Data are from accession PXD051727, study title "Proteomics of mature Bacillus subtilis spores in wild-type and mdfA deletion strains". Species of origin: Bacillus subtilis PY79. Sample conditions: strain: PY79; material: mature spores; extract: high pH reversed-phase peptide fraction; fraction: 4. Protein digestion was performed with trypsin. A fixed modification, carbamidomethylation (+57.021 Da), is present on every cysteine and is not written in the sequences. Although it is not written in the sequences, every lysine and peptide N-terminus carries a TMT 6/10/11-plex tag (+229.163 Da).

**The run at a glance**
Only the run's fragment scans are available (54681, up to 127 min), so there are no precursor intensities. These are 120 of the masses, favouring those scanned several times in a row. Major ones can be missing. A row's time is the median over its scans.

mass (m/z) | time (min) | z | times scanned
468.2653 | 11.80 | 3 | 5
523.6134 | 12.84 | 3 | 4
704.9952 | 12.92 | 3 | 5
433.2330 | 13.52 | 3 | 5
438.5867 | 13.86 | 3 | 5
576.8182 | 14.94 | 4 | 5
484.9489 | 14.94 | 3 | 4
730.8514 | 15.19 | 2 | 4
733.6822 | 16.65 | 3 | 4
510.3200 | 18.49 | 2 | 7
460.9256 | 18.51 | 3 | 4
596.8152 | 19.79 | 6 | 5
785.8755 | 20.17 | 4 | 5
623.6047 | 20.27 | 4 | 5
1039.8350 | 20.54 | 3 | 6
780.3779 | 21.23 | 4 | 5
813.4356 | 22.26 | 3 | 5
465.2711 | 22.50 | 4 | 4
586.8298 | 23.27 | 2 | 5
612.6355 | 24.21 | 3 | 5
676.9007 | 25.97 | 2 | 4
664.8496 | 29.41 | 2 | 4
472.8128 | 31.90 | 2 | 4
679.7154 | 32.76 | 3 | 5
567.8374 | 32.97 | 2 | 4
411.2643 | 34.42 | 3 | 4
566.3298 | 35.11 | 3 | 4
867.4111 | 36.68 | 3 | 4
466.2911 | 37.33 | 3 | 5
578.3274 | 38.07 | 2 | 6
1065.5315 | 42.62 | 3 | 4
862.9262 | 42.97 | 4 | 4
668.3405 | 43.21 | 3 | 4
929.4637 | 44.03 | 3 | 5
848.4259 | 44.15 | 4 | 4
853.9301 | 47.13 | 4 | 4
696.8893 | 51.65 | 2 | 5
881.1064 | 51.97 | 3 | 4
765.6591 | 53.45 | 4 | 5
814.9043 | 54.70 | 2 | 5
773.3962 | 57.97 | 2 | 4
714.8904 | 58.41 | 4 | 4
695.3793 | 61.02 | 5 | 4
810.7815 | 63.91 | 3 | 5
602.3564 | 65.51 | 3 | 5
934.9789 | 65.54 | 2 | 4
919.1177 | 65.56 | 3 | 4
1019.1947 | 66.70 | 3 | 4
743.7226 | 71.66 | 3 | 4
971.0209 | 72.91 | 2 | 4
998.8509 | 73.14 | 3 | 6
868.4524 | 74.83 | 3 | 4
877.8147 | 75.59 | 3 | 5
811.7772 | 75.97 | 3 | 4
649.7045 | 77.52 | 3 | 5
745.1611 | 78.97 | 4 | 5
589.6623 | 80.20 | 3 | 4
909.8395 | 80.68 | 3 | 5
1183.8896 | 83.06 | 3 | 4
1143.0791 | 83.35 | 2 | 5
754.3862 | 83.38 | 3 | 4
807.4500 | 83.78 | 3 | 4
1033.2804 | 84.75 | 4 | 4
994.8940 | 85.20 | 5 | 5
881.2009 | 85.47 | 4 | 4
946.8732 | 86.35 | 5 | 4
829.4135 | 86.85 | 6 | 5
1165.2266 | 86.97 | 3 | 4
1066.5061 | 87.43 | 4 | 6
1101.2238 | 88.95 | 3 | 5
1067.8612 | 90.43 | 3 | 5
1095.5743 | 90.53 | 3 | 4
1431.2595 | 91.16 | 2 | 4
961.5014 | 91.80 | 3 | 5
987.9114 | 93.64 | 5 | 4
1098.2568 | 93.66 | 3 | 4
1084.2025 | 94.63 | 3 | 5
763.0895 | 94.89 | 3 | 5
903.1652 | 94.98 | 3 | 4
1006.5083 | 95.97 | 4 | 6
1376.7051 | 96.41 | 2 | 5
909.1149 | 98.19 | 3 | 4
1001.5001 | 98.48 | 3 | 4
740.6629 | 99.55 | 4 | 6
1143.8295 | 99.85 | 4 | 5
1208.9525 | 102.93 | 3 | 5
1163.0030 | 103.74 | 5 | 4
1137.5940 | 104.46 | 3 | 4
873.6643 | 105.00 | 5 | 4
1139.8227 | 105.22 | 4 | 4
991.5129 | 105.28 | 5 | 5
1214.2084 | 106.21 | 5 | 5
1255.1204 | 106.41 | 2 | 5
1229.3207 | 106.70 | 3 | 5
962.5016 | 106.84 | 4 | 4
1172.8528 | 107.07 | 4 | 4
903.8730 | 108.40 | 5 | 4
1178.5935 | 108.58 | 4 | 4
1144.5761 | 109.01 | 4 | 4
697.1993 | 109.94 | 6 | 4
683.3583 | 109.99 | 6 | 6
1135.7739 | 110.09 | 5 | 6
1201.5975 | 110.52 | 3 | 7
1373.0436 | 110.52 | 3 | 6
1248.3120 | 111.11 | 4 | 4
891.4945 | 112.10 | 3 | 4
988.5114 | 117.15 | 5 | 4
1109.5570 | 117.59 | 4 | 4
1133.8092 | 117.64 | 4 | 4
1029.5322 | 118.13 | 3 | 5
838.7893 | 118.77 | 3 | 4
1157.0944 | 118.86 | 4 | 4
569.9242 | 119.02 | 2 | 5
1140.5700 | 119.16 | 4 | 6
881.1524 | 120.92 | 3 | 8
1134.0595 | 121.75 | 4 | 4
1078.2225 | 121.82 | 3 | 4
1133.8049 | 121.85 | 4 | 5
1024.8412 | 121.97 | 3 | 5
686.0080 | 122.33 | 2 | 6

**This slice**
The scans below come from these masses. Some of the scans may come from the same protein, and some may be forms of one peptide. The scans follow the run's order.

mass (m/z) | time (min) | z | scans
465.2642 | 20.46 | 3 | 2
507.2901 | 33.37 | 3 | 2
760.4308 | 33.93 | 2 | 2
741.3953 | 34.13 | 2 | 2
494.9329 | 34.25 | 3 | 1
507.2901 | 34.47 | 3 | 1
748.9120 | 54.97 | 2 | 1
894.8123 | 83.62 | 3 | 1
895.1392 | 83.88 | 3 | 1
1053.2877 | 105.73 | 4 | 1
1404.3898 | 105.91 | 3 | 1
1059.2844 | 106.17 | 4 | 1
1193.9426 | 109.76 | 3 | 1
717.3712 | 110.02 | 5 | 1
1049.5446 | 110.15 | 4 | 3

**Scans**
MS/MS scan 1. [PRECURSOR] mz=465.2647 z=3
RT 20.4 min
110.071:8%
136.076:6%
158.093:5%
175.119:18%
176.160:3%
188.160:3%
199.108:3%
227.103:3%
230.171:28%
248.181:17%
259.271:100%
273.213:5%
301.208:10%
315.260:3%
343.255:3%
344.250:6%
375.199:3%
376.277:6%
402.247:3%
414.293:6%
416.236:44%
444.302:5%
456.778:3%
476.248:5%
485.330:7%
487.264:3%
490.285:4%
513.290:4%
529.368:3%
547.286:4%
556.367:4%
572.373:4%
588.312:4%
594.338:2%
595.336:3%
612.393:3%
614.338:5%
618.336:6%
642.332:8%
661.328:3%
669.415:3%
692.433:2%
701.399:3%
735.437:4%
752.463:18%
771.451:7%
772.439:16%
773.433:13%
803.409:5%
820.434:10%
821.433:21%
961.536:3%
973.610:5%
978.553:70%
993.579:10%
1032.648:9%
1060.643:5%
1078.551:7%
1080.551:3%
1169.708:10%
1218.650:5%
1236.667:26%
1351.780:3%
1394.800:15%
What each peak is: 136.076 [Y immonium], 158.093 [y(1)-NH3], 175.119 [y(1)], 230.171 [cleaved tag], 273.213 [a(1)], 301.208 [b(1)], 416.236 [b(2)], 513.290 [b(3)], 572.373 [y(3)-NH3], 614.338 [a(4)], 642.332 [b(4)], 735.437 [y(4)-NH3], 752.463 [y(4)], 961.536 [y(6)-NH3], 978.553 [y(6)]
Interpretation: ADPEYGKR
Conf.: 0.99
Alternatives: -
From: Vegetative catalase (katA, P26901)

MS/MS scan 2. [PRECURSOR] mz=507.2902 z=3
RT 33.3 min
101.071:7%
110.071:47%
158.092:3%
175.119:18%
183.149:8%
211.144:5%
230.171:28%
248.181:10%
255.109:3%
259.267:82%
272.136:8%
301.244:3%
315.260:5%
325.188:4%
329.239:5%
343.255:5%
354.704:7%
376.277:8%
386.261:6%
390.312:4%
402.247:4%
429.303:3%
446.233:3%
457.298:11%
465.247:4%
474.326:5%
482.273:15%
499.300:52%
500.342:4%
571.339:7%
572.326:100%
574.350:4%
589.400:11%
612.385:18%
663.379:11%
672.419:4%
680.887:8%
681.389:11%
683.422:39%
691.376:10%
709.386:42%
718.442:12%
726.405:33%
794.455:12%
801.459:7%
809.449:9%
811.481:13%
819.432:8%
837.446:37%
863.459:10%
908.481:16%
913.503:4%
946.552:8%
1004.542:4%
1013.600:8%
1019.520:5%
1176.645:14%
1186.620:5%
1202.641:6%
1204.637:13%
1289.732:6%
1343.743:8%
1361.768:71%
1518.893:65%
What each peak is: 101.071 [Q immonium], 110.071 [H immonium], 158.092 [y(1)-NH3], 175.119 [y(1)], 183.149 [internal LP-CO], 211.144 [internal LP], 230.171 [cleaved tag], 272.136 [y(2)-NH3], 301.244 [a(1)], 325.188 [internal PIN], 329.239 [b(1)], 386.261 [b(2)], 402.247 [y(3)], 429.303 [a(3)], 446.233 [b(7)-NH3(2+)], 457.298 [b(3)], 482.273 [y(4)-NH3], 499.300 [y(4)], 572.326 [b(4)], 612.385 [y(5)], 681.389 [a(5)], 683.422 [y(6)], 691.376 [b(5)-H2O], 709.386 [b(5)], 794.455 [y(7)-NH3], 809.449 [a(6)], 811.481 [y(7)], 819.432 [b(6)-H2O], 837.446 [b(6)], 908.481 [b(7)], 1004.542 [b(8)-NH3]
Interpretation: VGAN[Deamidated]HQALPINR
Conf.: 0.99
Alternatives: -
From: Vegetative catalase (katA, P26901)

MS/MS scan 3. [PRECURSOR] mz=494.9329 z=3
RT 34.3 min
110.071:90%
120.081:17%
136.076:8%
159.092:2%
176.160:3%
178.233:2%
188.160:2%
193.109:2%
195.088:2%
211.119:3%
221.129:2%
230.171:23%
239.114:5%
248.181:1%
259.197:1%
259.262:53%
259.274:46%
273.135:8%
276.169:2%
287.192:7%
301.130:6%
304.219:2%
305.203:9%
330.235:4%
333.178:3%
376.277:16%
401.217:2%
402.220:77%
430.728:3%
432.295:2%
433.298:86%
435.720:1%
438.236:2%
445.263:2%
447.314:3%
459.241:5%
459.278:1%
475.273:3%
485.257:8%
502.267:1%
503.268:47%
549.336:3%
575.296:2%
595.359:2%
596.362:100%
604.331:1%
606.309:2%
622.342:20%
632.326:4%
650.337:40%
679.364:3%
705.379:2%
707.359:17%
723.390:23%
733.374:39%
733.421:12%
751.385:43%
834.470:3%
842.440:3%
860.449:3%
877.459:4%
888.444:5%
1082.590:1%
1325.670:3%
What each peak is: nothing assigned
Interpretation: not identified

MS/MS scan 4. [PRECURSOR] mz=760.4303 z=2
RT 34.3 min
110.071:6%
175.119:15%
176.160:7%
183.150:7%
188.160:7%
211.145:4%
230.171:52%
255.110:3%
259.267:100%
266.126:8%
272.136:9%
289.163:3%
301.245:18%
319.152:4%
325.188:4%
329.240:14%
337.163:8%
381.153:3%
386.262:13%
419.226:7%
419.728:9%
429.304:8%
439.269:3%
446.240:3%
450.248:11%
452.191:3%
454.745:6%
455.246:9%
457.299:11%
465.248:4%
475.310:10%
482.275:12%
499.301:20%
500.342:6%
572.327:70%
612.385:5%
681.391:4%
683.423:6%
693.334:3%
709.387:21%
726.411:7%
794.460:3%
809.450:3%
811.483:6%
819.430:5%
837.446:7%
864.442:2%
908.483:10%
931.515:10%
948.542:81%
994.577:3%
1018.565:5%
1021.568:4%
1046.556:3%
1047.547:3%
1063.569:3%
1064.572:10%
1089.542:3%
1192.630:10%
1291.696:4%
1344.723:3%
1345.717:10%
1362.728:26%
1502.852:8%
The same neutral mass as scan 2, at another charge. The peaks in common include scan 2's b(5), b(6), b(7), y(1), y(4), y(5), y(6) and y(7).
What each peak is: 110.071 [H immonium], 175.119 [y(1)], 183.150 [internal LP-CO], 211.145 [internal LP], 230.171 [cleaved tag], 266.126 [internal HQ], 272.136 [y(2)-NH3], 289.163 [y(2)], 301.245 [a(1)], 325.188 [internal PIN], 329.240 [b(1)], 337.163 [internal HQA], 381.153 [internal N[Deamidated]HQ], 386.262 [b(2)], 419.226 [b(6)(2+)], 429.304 [a(3)], 450.248 [internal HQAL], 452.191 [internal AN[Deamidated]HQ], 454.745 [b(7)(2+)], 457.299 [b(3)], 482.275 [y(4)-NH3], 499.301 [y(4)], 572.327 [b(4)], 612.385 [y(5)], 681.391 [a(5)], 683.423 [y(6)], 709.387 [b(5)], 794.460 [y(7)-NH3], 809.450 [a(6)], 811.483 [y(7)], 819.430 [b(6)-H2O], 837.446 [b(6)], 908.483 [b(7)], 931.515 [y(8)-NH3], 948.542 [y(8)], 1021.568 [b(8)], 1063.569 [y(9)]
Interpretation: VGAN[Deamidated]HQALPINR
Conf.: 0.99
Alternatives: -
From: Vegetative catalase (katA, P26901)

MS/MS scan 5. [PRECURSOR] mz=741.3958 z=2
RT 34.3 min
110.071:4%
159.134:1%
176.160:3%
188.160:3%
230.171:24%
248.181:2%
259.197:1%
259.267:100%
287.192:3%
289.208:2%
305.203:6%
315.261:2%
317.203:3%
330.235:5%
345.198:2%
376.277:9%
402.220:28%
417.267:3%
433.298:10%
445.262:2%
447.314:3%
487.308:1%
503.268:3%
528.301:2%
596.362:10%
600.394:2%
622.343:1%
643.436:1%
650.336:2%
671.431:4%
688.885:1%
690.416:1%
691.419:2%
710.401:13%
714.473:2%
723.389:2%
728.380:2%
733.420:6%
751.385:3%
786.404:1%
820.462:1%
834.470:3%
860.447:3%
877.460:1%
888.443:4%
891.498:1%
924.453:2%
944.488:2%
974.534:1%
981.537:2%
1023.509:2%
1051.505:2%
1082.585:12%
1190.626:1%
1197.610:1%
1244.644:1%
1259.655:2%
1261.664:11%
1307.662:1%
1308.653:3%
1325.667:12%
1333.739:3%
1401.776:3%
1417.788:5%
What each peak is: 230.171 [cleaved tag], 289.208 [a(1)], 317.203 [b(1)], 376.277 [y(1)], 417.267 [a(2)], 445.262 [b(2)], 447.314 [y(2)], 528.301 [b(3)-CH4SO], 690.416 [y(4)], 728.380 [b(5)-CH4SO]
Interpretation: SQM[Oxidation]AEGWAK
Conf.: 0.90
Alternatives: -
From: Arsenate reductase (arsC, P45947)

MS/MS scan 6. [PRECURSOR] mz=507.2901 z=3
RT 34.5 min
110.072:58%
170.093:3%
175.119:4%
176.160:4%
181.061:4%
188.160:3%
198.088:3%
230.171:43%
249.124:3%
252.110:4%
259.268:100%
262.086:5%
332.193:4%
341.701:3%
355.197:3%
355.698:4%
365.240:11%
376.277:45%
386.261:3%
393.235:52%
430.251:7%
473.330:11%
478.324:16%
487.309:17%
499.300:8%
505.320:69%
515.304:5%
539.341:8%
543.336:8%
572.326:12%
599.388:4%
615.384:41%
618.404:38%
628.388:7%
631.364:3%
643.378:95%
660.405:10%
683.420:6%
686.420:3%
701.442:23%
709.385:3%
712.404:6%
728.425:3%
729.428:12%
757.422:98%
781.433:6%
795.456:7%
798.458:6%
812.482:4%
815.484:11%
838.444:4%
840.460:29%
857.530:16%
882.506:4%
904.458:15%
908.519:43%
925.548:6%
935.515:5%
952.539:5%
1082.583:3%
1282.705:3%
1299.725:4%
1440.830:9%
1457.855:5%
The same neutral mass and time as scan 4, whose b(2), b(4), b(5), y(4) and y(6) recur. So this is probably the same peptide, although on its own this scan gives no match.
What each peak is: nothing assigned
Interpretation: unknown

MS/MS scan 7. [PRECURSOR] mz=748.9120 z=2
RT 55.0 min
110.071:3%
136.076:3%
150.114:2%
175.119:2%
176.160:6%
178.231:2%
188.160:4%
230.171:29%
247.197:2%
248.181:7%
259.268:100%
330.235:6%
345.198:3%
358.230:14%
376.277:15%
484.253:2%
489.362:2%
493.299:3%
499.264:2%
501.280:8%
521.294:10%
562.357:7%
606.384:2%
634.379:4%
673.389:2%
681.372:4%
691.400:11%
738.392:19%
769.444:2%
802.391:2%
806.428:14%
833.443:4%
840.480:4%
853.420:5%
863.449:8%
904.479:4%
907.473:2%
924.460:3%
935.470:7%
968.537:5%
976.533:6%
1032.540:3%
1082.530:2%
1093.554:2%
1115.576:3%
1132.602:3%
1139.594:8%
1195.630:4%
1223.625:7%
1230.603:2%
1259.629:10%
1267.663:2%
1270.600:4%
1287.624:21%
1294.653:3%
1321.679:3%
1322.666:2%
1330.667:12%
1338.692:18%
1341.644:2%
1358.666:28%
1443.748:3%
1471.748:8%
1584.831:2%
What each peak is: 136.076 [Y immonium], 230.171 [cleaved tag], 330.235 [a(1)], 358.230 [b(1)], 376.277 [y(1)], 493.299 [a(2)], 521.294 [b(2)], 562.357 [y(2)], 606.384 [a(3)], 634.379 [b(3)], 673.389 [b(4)-H2O], 691.400 [b(4)], 806.428 [b(5)], 863.449 [y(5)], 907.473 [a(6)], 935.470 [b(6)], 976.533 [y(6)], 1139.594 [y(7)]
Interpretation: QYLGDEWK
Conf.: 0.99
Alternatives: -
From: Arsenate reductase (arsC, P45947)

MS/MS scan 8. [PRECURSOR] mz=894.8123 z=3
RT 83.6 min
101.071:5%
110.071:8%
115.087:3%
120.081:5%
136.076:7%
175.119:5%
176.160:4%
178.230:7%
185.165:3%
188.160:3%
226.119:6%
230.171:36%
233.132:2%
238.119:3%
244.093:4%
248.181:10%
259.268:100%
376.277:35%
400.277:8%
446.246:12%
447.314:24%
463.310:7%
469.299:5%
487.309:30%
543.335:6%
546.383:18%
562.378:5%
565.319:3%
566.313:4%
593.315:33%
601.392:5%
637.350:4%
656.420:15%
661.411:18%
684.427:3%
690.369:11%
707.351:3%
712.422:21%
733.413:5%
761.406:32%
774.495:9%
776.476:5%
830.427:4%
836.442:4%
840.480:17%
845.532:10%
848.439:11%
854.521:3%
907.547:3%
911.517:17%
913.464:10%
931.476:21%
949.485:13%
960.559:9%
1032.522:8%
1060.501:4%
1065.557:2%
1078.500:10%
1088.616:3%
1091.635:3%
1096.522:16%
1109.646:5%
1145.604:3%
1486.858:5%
What each peak is: 101.071 [Q immonium], 120.081 [F immonium], 230.171 [cleaved tag], 244.093 [internal QD], 376.277 [y(1)], 446.246 [b(2)], 447.314 [y(2)], 546.383 [y(3)], 565.319 [a(3)], 593.315 [b(3)], 661.411 [y(4)], 690.369 [b(4)], 733.413 [a(5)], 761.406 [b(5)], 774.495 [y(5)], 830.427 [b(6)-H2O], 845.532 [y(6)], 848.439 [b(6)], 931.476 [b(7)-H2O], 949.485 [b(7)], 960.559 [y(7)], 1032.522 [b(8)-CH4SO], 1088.616 [y(8)], 1096.522 [b(8)], 1145.604 [b(9)-CH4SO]
Interpretation: SEFPASTM[Oxidation]IASGGLQDALDVAK
Conf.: 0.90
Alternatives: -
From: Isopentenyl-diphosphate delta-isomerase (fni, P50740)
Likely also present: LEALPTATTLAEYSSQDVVSK/3 at m/z 894.50, with 463.310 [y(2)], 543.335 [b(3)], 562.378 [y(3)], 656.420 [b(4)], 776.476 [y(5)], 854.521 [b(6)]

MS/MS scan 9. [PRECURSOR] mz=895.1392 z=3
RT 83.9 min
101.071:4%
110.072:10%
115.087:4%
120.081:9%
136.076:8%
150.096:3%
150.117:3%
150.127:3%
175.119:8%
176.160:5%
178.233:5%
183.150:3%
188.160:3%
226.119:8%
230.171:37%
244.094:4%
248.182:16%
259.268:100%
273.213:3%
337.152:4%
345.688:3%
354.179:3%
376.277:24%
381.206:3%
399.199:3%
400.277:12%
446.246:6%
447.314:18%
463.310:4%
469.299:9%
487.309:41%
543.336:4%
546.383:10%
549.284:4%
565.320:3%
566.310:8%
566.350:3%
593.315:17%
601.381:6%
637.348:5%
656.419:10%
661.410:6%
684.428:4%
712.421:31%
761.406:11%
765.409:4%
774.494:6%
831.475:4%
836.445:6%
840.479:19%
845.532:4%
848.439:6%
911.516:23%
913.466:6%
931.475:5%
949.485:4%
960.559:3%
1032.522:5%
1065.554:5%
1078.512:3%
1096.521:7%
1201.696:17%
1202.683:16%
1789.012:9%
What each peak is: 101.071 [Q immonium], 120.081 [F immonium], 230.171 [cleaved tag], 376.277 [y(1)], 446.246 [b(2)], 447.314 [y(2)], 546.383 [y(3)], 565.320 [a(3)], 593.315 [b(3)], 661.410 [y(4)], 761.406 [b(5)], 774.494 [y(5)], 845.532 [y(6)], 848.439 [b(6)], 931.475 [b(7)-H2O], 949.485 [b(7)], 960.559 [y(7)], 1032.522 [b(8)-CH4SO], 1078.512 [b(8)-H2O], 1096.521 [b(8)], 1201.696 [y(9)]
Interpretation: SEFPASTM[Oxidation]IASGGLQDALDVAK picked at isotope +1
Conf.: 0.95
Alternatives: -
From: Isopentenyl-diphosphate delta-isomerase (fni, P50740)

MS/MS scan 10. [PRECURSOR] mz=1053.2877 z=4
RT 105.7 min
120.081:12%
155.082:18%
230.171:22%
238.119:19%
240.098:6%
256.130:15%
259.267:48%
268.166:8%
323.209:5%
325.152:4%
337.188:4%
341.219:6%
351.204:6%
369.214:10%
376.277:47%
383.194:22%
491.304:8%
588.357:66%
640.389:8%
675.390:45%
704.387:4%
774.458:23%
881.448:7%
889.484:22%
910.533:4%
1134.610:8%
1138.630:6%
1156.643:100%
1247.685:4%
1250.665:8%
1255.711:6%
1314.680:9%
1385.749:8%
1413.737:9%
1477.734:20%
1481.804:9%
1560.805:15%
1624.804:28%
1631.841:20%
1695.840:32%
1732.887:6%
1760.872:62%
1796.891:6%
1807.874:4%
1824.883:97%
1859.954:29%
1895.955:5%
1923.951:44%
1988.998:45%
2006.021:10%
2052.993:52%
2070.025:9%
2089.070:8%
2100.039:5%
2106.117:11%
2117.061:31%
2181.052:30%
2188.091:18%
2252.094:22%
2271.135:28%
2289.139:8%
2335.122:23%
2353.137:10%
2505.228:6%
What each peak is: 120.081 [F immonium], 155.082 [internal PG], 230.171 [cleaved tag], 238.119 [internal PGT-H2O], 256.130 [internal PGT], 268.166 [internal PGI], 369.214 [internal PGTL], 376.277 [y(1)], 383.194 [internal PGID], 491.304 [y(2)], 588.357 [y(3)], 640.389 [b(4)-CH4SO], 675.390 [y(4)], 704.387 [b(4)], 774.458 [y(5)], 889.484 [y(6)], 910.533 [b(6)-CH4SO], 1138.630 [y(9)-H2O], 1156.643 [y(9)], 1250.665 [b(9)-CH4SO], 1255.711 [y(10)], 1314.680 [b(9)], 1413.737 [b(10)-CH4SO], 1477.734 [b(10)], 1560.805 [b(11)-CH4SO], 1624.804 [b(11)], 1631.841 [b(12)-CH4SO], 1695.840 [b(12)], 1796.891 [a(13)], 1824.883 [b(13)], 1859.954 [b(14)-CH4SO], 1895.955 [a(14)], 1923.951 [b(14)], 1988.998 [b(15)-CH4SO], 2052.993 [b(15)], 2117.061 [b(16)-CH4SO], 2181.052 [b(16)], 2188.091 [b(17)-CH4SO], 2252.094 [b(17)], 2289.139 [b(18)-CH4SO], 2335.122 [b(18)-H2O], 2353.137 [b(18)]
Interpretation: M[Oxidation]VLDRNPENYFAEVEQATFSPGTLVPGIDVSPDK
Conf.: 0.99
Alternatives: -
From: Vegetative catalase (katA, P26901)

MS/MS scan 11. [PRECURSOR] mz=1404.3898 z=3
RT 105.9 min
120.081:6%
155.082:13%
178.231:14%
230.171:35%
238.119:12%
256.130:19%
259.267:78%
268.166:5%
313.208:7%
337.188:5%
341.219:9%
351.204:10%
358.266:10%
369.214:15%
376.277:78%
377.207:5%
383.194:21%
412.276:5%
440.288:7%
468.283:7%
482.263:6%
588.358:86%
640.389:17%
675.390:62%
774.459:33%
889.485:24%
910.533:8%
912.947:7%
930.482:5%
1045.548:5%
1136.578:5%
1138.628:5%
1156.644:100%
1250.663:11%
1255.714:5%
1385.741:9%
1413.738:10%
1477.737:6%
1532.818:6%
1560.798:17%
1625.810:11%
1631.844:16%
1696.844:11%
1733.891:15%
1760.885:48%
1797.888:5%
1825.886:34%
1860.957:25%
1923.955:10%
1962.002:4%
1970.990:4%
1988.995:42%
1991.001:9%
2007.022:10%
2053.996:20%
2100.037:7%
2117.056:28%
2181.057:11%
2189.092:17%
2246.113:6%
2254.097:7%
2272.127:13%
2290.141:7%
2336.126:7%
What each peak is: 120.081 [F immonium], 230.171 [cleaved tag], 238.119 [internal PGT-H2O], 256.130 [internal PGT], 268.166 [internal PGI], 358.266 [y(1)-H2O], 369.214 [internal PGTL], 376.277 [y(1)], 377.207 [b(1)], 383.194 [internal PGID], 412.276 [b(2)-CH4SO], 468.283 [internal PGTLV], 482.263 [internal PGIDV], 588.358 [y(3)], 640.389 [b(4)-CH4SO], 675.390 [y(4)], 774.459 [y(5)], 889.485 [y(6)], 910.533 [b(6)-CH4SO], 912.947 [b(13)(2+)], 1138.628 [y(9)-H2O], 1156.644 [y(9)], 1255.714 [y(10)], 1413.738 [b(10)-CH4SO], 1477.737 [b(10)], 1560.798 [b(11)-CH4SO], 1631.844 [b(12)-CH4SO], 1760.885 [b(13)-CH4SO], 1923.955 [b(14)], 1988.995 [b(15)-CH4SO], 2117.056 [b(16)-CH4SO], 2181.057 [b(16)], 2336.126 [b(18)-NH3]
Interpretation: M[Oxidation]VLDRNPENYFAEVEQATFSPGTLVPGIDVSPDK picked at isotope +1
Conf.: 0.90
Alternatives: -
From: Vegetative catalase (katA, P26901)

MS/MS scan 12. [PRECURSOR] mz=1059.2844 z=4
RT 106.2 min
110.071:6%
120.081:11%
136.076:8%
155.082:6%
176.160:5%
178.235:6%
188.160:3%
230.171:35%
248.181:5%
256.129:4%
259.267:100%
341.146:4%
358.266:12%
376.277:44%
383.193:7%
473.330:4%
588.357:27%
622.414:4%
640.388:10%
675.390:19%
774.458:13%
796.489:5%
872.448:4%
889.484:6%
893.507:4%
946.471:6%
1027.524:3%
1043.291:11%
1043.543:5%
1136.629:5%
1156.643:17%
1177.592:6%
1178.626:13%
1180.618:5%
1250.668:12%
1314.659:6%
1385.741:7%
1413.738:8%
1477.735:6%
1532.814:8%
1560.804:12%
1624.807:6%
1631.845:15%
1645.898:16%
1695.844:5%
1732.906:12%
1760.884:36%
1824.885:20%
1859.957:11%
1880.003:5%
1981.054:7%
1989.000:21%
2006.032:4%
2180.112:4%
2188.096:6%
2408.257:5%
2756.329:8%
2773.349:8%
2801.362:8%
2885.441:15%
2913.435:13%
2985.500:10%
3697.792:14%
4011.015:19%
What each peak is: nothing assigned
Interpretation: unassigned

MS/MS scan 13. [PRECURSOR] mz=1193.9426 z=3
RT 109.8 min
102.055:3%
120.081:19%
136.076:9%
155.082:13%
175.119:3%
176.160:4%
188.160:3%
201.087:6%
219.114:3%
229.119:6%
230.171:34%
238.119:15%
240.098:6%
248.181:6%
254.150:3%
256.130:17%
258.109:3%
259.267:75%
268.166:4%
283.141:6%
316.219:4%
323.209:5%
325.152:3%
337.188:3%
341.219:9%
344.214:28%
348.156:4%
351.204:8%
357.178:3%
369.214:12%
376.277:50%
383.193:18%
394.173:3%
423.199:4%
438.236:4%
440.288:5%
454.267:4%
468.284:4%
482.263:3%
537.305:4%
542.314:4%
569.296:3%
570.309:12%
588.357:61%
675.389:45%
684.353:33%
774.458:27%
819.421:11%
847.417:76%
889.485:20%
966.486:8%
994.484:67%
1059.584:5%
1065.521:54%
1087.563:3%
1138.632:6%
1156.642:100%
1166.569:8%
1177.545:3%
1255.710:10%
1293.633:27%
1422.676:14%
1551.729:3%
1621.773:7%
Compared with scan 10, this peptide measures about 630.32 Da lighter. Shared peaks include scan 10's y(1), y(3), y(4), y(5), y(6), y(9) and y(10). Shifted by that mass: scan 10's b(9) to 684.353 (b(4) here), b(10) to 847.417 (b(5) here), b(11) to 994.484 (b(6) here), b(12) to 1065.521 (b(7) here), b(14) to 1293.633 (b(9) here).
What each peak is: 102.055 [E immonium], 120.081 [F immonium], 136.076 [Y immonium], 155.082 [internal PG], 201.087 [internal AE], 219.114 [internal FA], 229.119 [internal EV], 230.171 [cleaved tag], 238.119 [internal PGT-H2O], 240.098 [internal EQ-H2O], 254.150 [internal VPG], 256.130 [internal PGT], 258.109 [internal EQ], 268.166 [internal PGI], 316.219 [a(1)], 344.214 [b(1)], 348.156 [internal FAE], 357.178 [internal VEQ], 369.214 [internal PGTL], 376.277 [y(1)], 383.193 [internal PGID], 468.284 [internal PGTLV], 482.263 [internal PGIDV], 542.314 [a(3)], 569.296 [internal PGIDVS], 570.309 [b(3)], 588.357 [y(3)], 675.389 [y(4)], 684.353 [b(4)], 774.458 [y(5)], 819.421 [a(5)], 847.417 [b(5)], 889.485 [y(6)], 966.486 [a(6)], 994.484 [b(6)], 1059.584 [y(8)], 1065.521 [b(7)], 1138.632 [y(9)-H2O], 1156.642 [y(9)], 1177.545 [b(8)-NH3], 1255.710 [y(10)], 1293.633 [b(9)], 1422.676 [b(10)], 1621.773 [b(12)]
Interpretation: NPENYFAEVEQATFSPGTLVPGIDVSPDK
Conf.: 0.99
Alternatives: -
From: Vegetative catalase (katA, P26901)

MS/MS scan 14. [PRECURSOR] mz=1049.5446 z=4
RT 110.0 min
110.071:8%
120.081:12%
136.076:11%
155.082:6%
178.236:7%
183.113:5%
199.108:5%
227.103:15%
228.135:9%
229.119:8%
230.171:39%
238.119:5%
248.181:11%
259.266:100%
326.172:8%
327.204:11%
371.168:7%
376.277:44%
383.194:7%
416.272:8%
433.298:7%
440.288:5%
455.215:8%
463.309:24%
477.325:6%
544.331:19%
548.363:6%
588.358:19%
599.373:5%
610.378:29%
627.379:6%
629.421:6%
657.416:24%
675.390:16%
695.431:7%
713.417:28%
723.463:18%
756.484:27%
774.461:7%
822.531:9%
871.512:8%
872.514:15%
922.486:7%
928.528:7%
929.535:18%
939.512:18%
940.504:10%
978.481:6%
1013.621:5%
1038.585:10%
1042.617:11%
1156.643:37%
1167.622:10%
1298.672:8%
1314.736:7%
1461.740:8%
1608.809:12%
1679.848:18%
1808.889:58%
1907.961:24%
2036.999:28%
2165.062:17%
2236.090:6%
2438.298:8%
What each peak is: 120.081 [F immonium], 136.076 [Y immonium], 230.171 [cleaved tag], 376.277 [y(1)], 383.194 [internal PGID], 588.358 [y(3)], 675.390 [y(4)], 774.461 [y(5)], 1156.643 [y(9)], 1298.672 [b(9)], 1461.740 [b(10)], 1608.809 [b(11)], 1679.848 [b(12)], 1808.889 [b(13)], 1907.961 [b(14)], 2036.999 [b(15)], 2165.062 [b(16)], 2236.090 [b(17)]
Interpretation: MVLDRNPENYFAEVEQATFSPGTLVPGIDVSPDK picked at isotope +1
Conf.: 0.90
Alternatives: -
From: Vegetative catalase (katA, P26901)

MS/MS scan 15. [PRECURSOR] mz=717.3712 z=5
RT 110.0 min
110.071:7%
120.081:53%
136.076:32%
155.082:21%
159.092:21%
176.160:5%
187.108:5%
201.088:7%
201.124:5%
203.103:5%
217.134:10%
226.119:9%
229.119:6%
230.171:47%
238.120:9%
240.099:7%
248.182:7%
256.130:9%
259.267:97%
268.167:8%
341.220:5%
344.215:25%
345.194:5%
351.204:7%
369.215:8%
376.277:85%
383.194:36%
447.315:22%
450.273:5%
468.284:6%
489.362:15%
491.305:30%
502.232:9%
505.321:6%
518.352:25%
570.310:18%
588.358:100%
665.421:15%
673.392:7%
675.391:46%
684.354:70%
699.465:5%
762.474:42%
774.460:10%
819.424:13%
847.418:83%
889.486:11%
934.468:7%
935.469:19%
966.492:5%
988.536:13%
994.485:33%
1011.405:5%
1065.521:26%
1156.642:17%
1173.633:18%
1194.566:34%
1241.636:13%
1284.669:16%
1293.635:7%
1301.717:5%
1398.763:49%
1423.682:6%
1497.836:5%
What each peak is: 120.081 [F immonium], 136.076 [Y immonium], 155.082 [internal PG], 187.108 [internal VS], 201.088 [internal AE], 201.124 [internal EV-CO], 229.119 [internal EV], 230.171 [cleaved tag], 238.120 [internal PGT-H2O], 256.130 [internal PGT], 268.167 [internal PGI], 344.215 [b(1)], 369.215 [internal PGTL], 376.277 [y(1)], 383.194 [internal PGID], 468.284 [internal PGTLV], 491.305 [y(2)], 570.310 [b(3)], 588.358 [y(3)], 675.391 [y(4)], 684.354 [b(4)], 774.460 [y(5)], 819.424 [a(5)], 847.418 [b(5)], 889.486 [y(6)], 966.492 [a(6)], 994.485 [b(6)], 1065.521 [b(7)], 1156.642 [y(9)], 1194.566 [b(8)], 1284.669 [y(23)-H2O(2+)], 1293.635 [b(9)]
Interpretation: NPENYFAEVEQATFSPGTLVPGIDVSPDK picked at isotope +3
Conf.: 0.90
Alternatives: NPENYFAEVEQ[Deamidated]ATFSPGTLVPGIDVSPDK picked at isotope +2 (0.10)
The 1 Da shift has two readings: isotope or deamidation.
From: Vegetative catalase (katA, P26901)

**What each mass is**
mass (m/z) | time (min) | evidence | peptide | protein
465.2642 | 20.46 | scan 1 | ADPEYGKR | katA
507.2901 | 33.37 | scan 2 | VGAN[Deamidated]HQALPINR | katA
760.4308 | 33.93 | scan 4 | VGAN[Deamidated]HQALPINR | katA
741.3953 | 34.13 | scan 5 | SQM[Oxidation]AEGWAK | arsC
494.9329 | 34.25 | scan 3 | not assigned | -
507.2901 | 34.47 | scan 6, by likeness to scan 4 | VGAN[Deamidated]HQALPINR | katA
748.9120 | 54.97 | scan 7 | QYLGDEWK | arsC
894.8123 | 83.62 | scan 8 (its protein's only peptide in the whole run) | SEFPASTM[Oxidation]IASGGLQDALDVAK | fni (rests on one peptide)
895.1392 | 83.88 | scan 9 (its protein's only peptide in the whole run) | SEFPASTM[Oxidation]IASGGLQDALDVAK picked at isotope +1 | fni (rests on one peptide)
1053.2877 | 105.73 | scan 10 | M[Oxidation]VLDRNPENYFAEVEQATFSPGTLVPGIDVSPDK | katA
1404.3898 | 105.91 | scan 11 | M[Oxidation]VLDRNPENYFAEVEQATFSPGTLVPGIDVSPDK picked at isotope +1 | katA
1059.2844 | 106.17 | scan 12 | not assigned | -
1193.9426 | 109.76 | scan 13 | NPENYFAEVEQATFSPGTLVPGIDVSPDK | katA
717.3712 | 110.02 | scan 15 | NPENYFAEVEQATFSPGTLVPGIDVSPDK picked at isotope +3 | katA
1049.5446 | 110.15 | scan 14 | MVLDRNPENYFAEVEQATFSPGTLVPGIDVSPDK picked at isotope +1 | katA

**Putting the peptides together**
- Scans 1, 2, 4, 10, 11, 13, 14 and 15: 4 peptides of Vegetative catalase (katA, P26901). These scans cover residues 295-328, 345-356 and 463-470 of its 483 residues.
- Scans 5 and 7: 2 peptides of Arsenate reductase (arsC, P45947). These scans cover residues 17-33 of its 139 residues.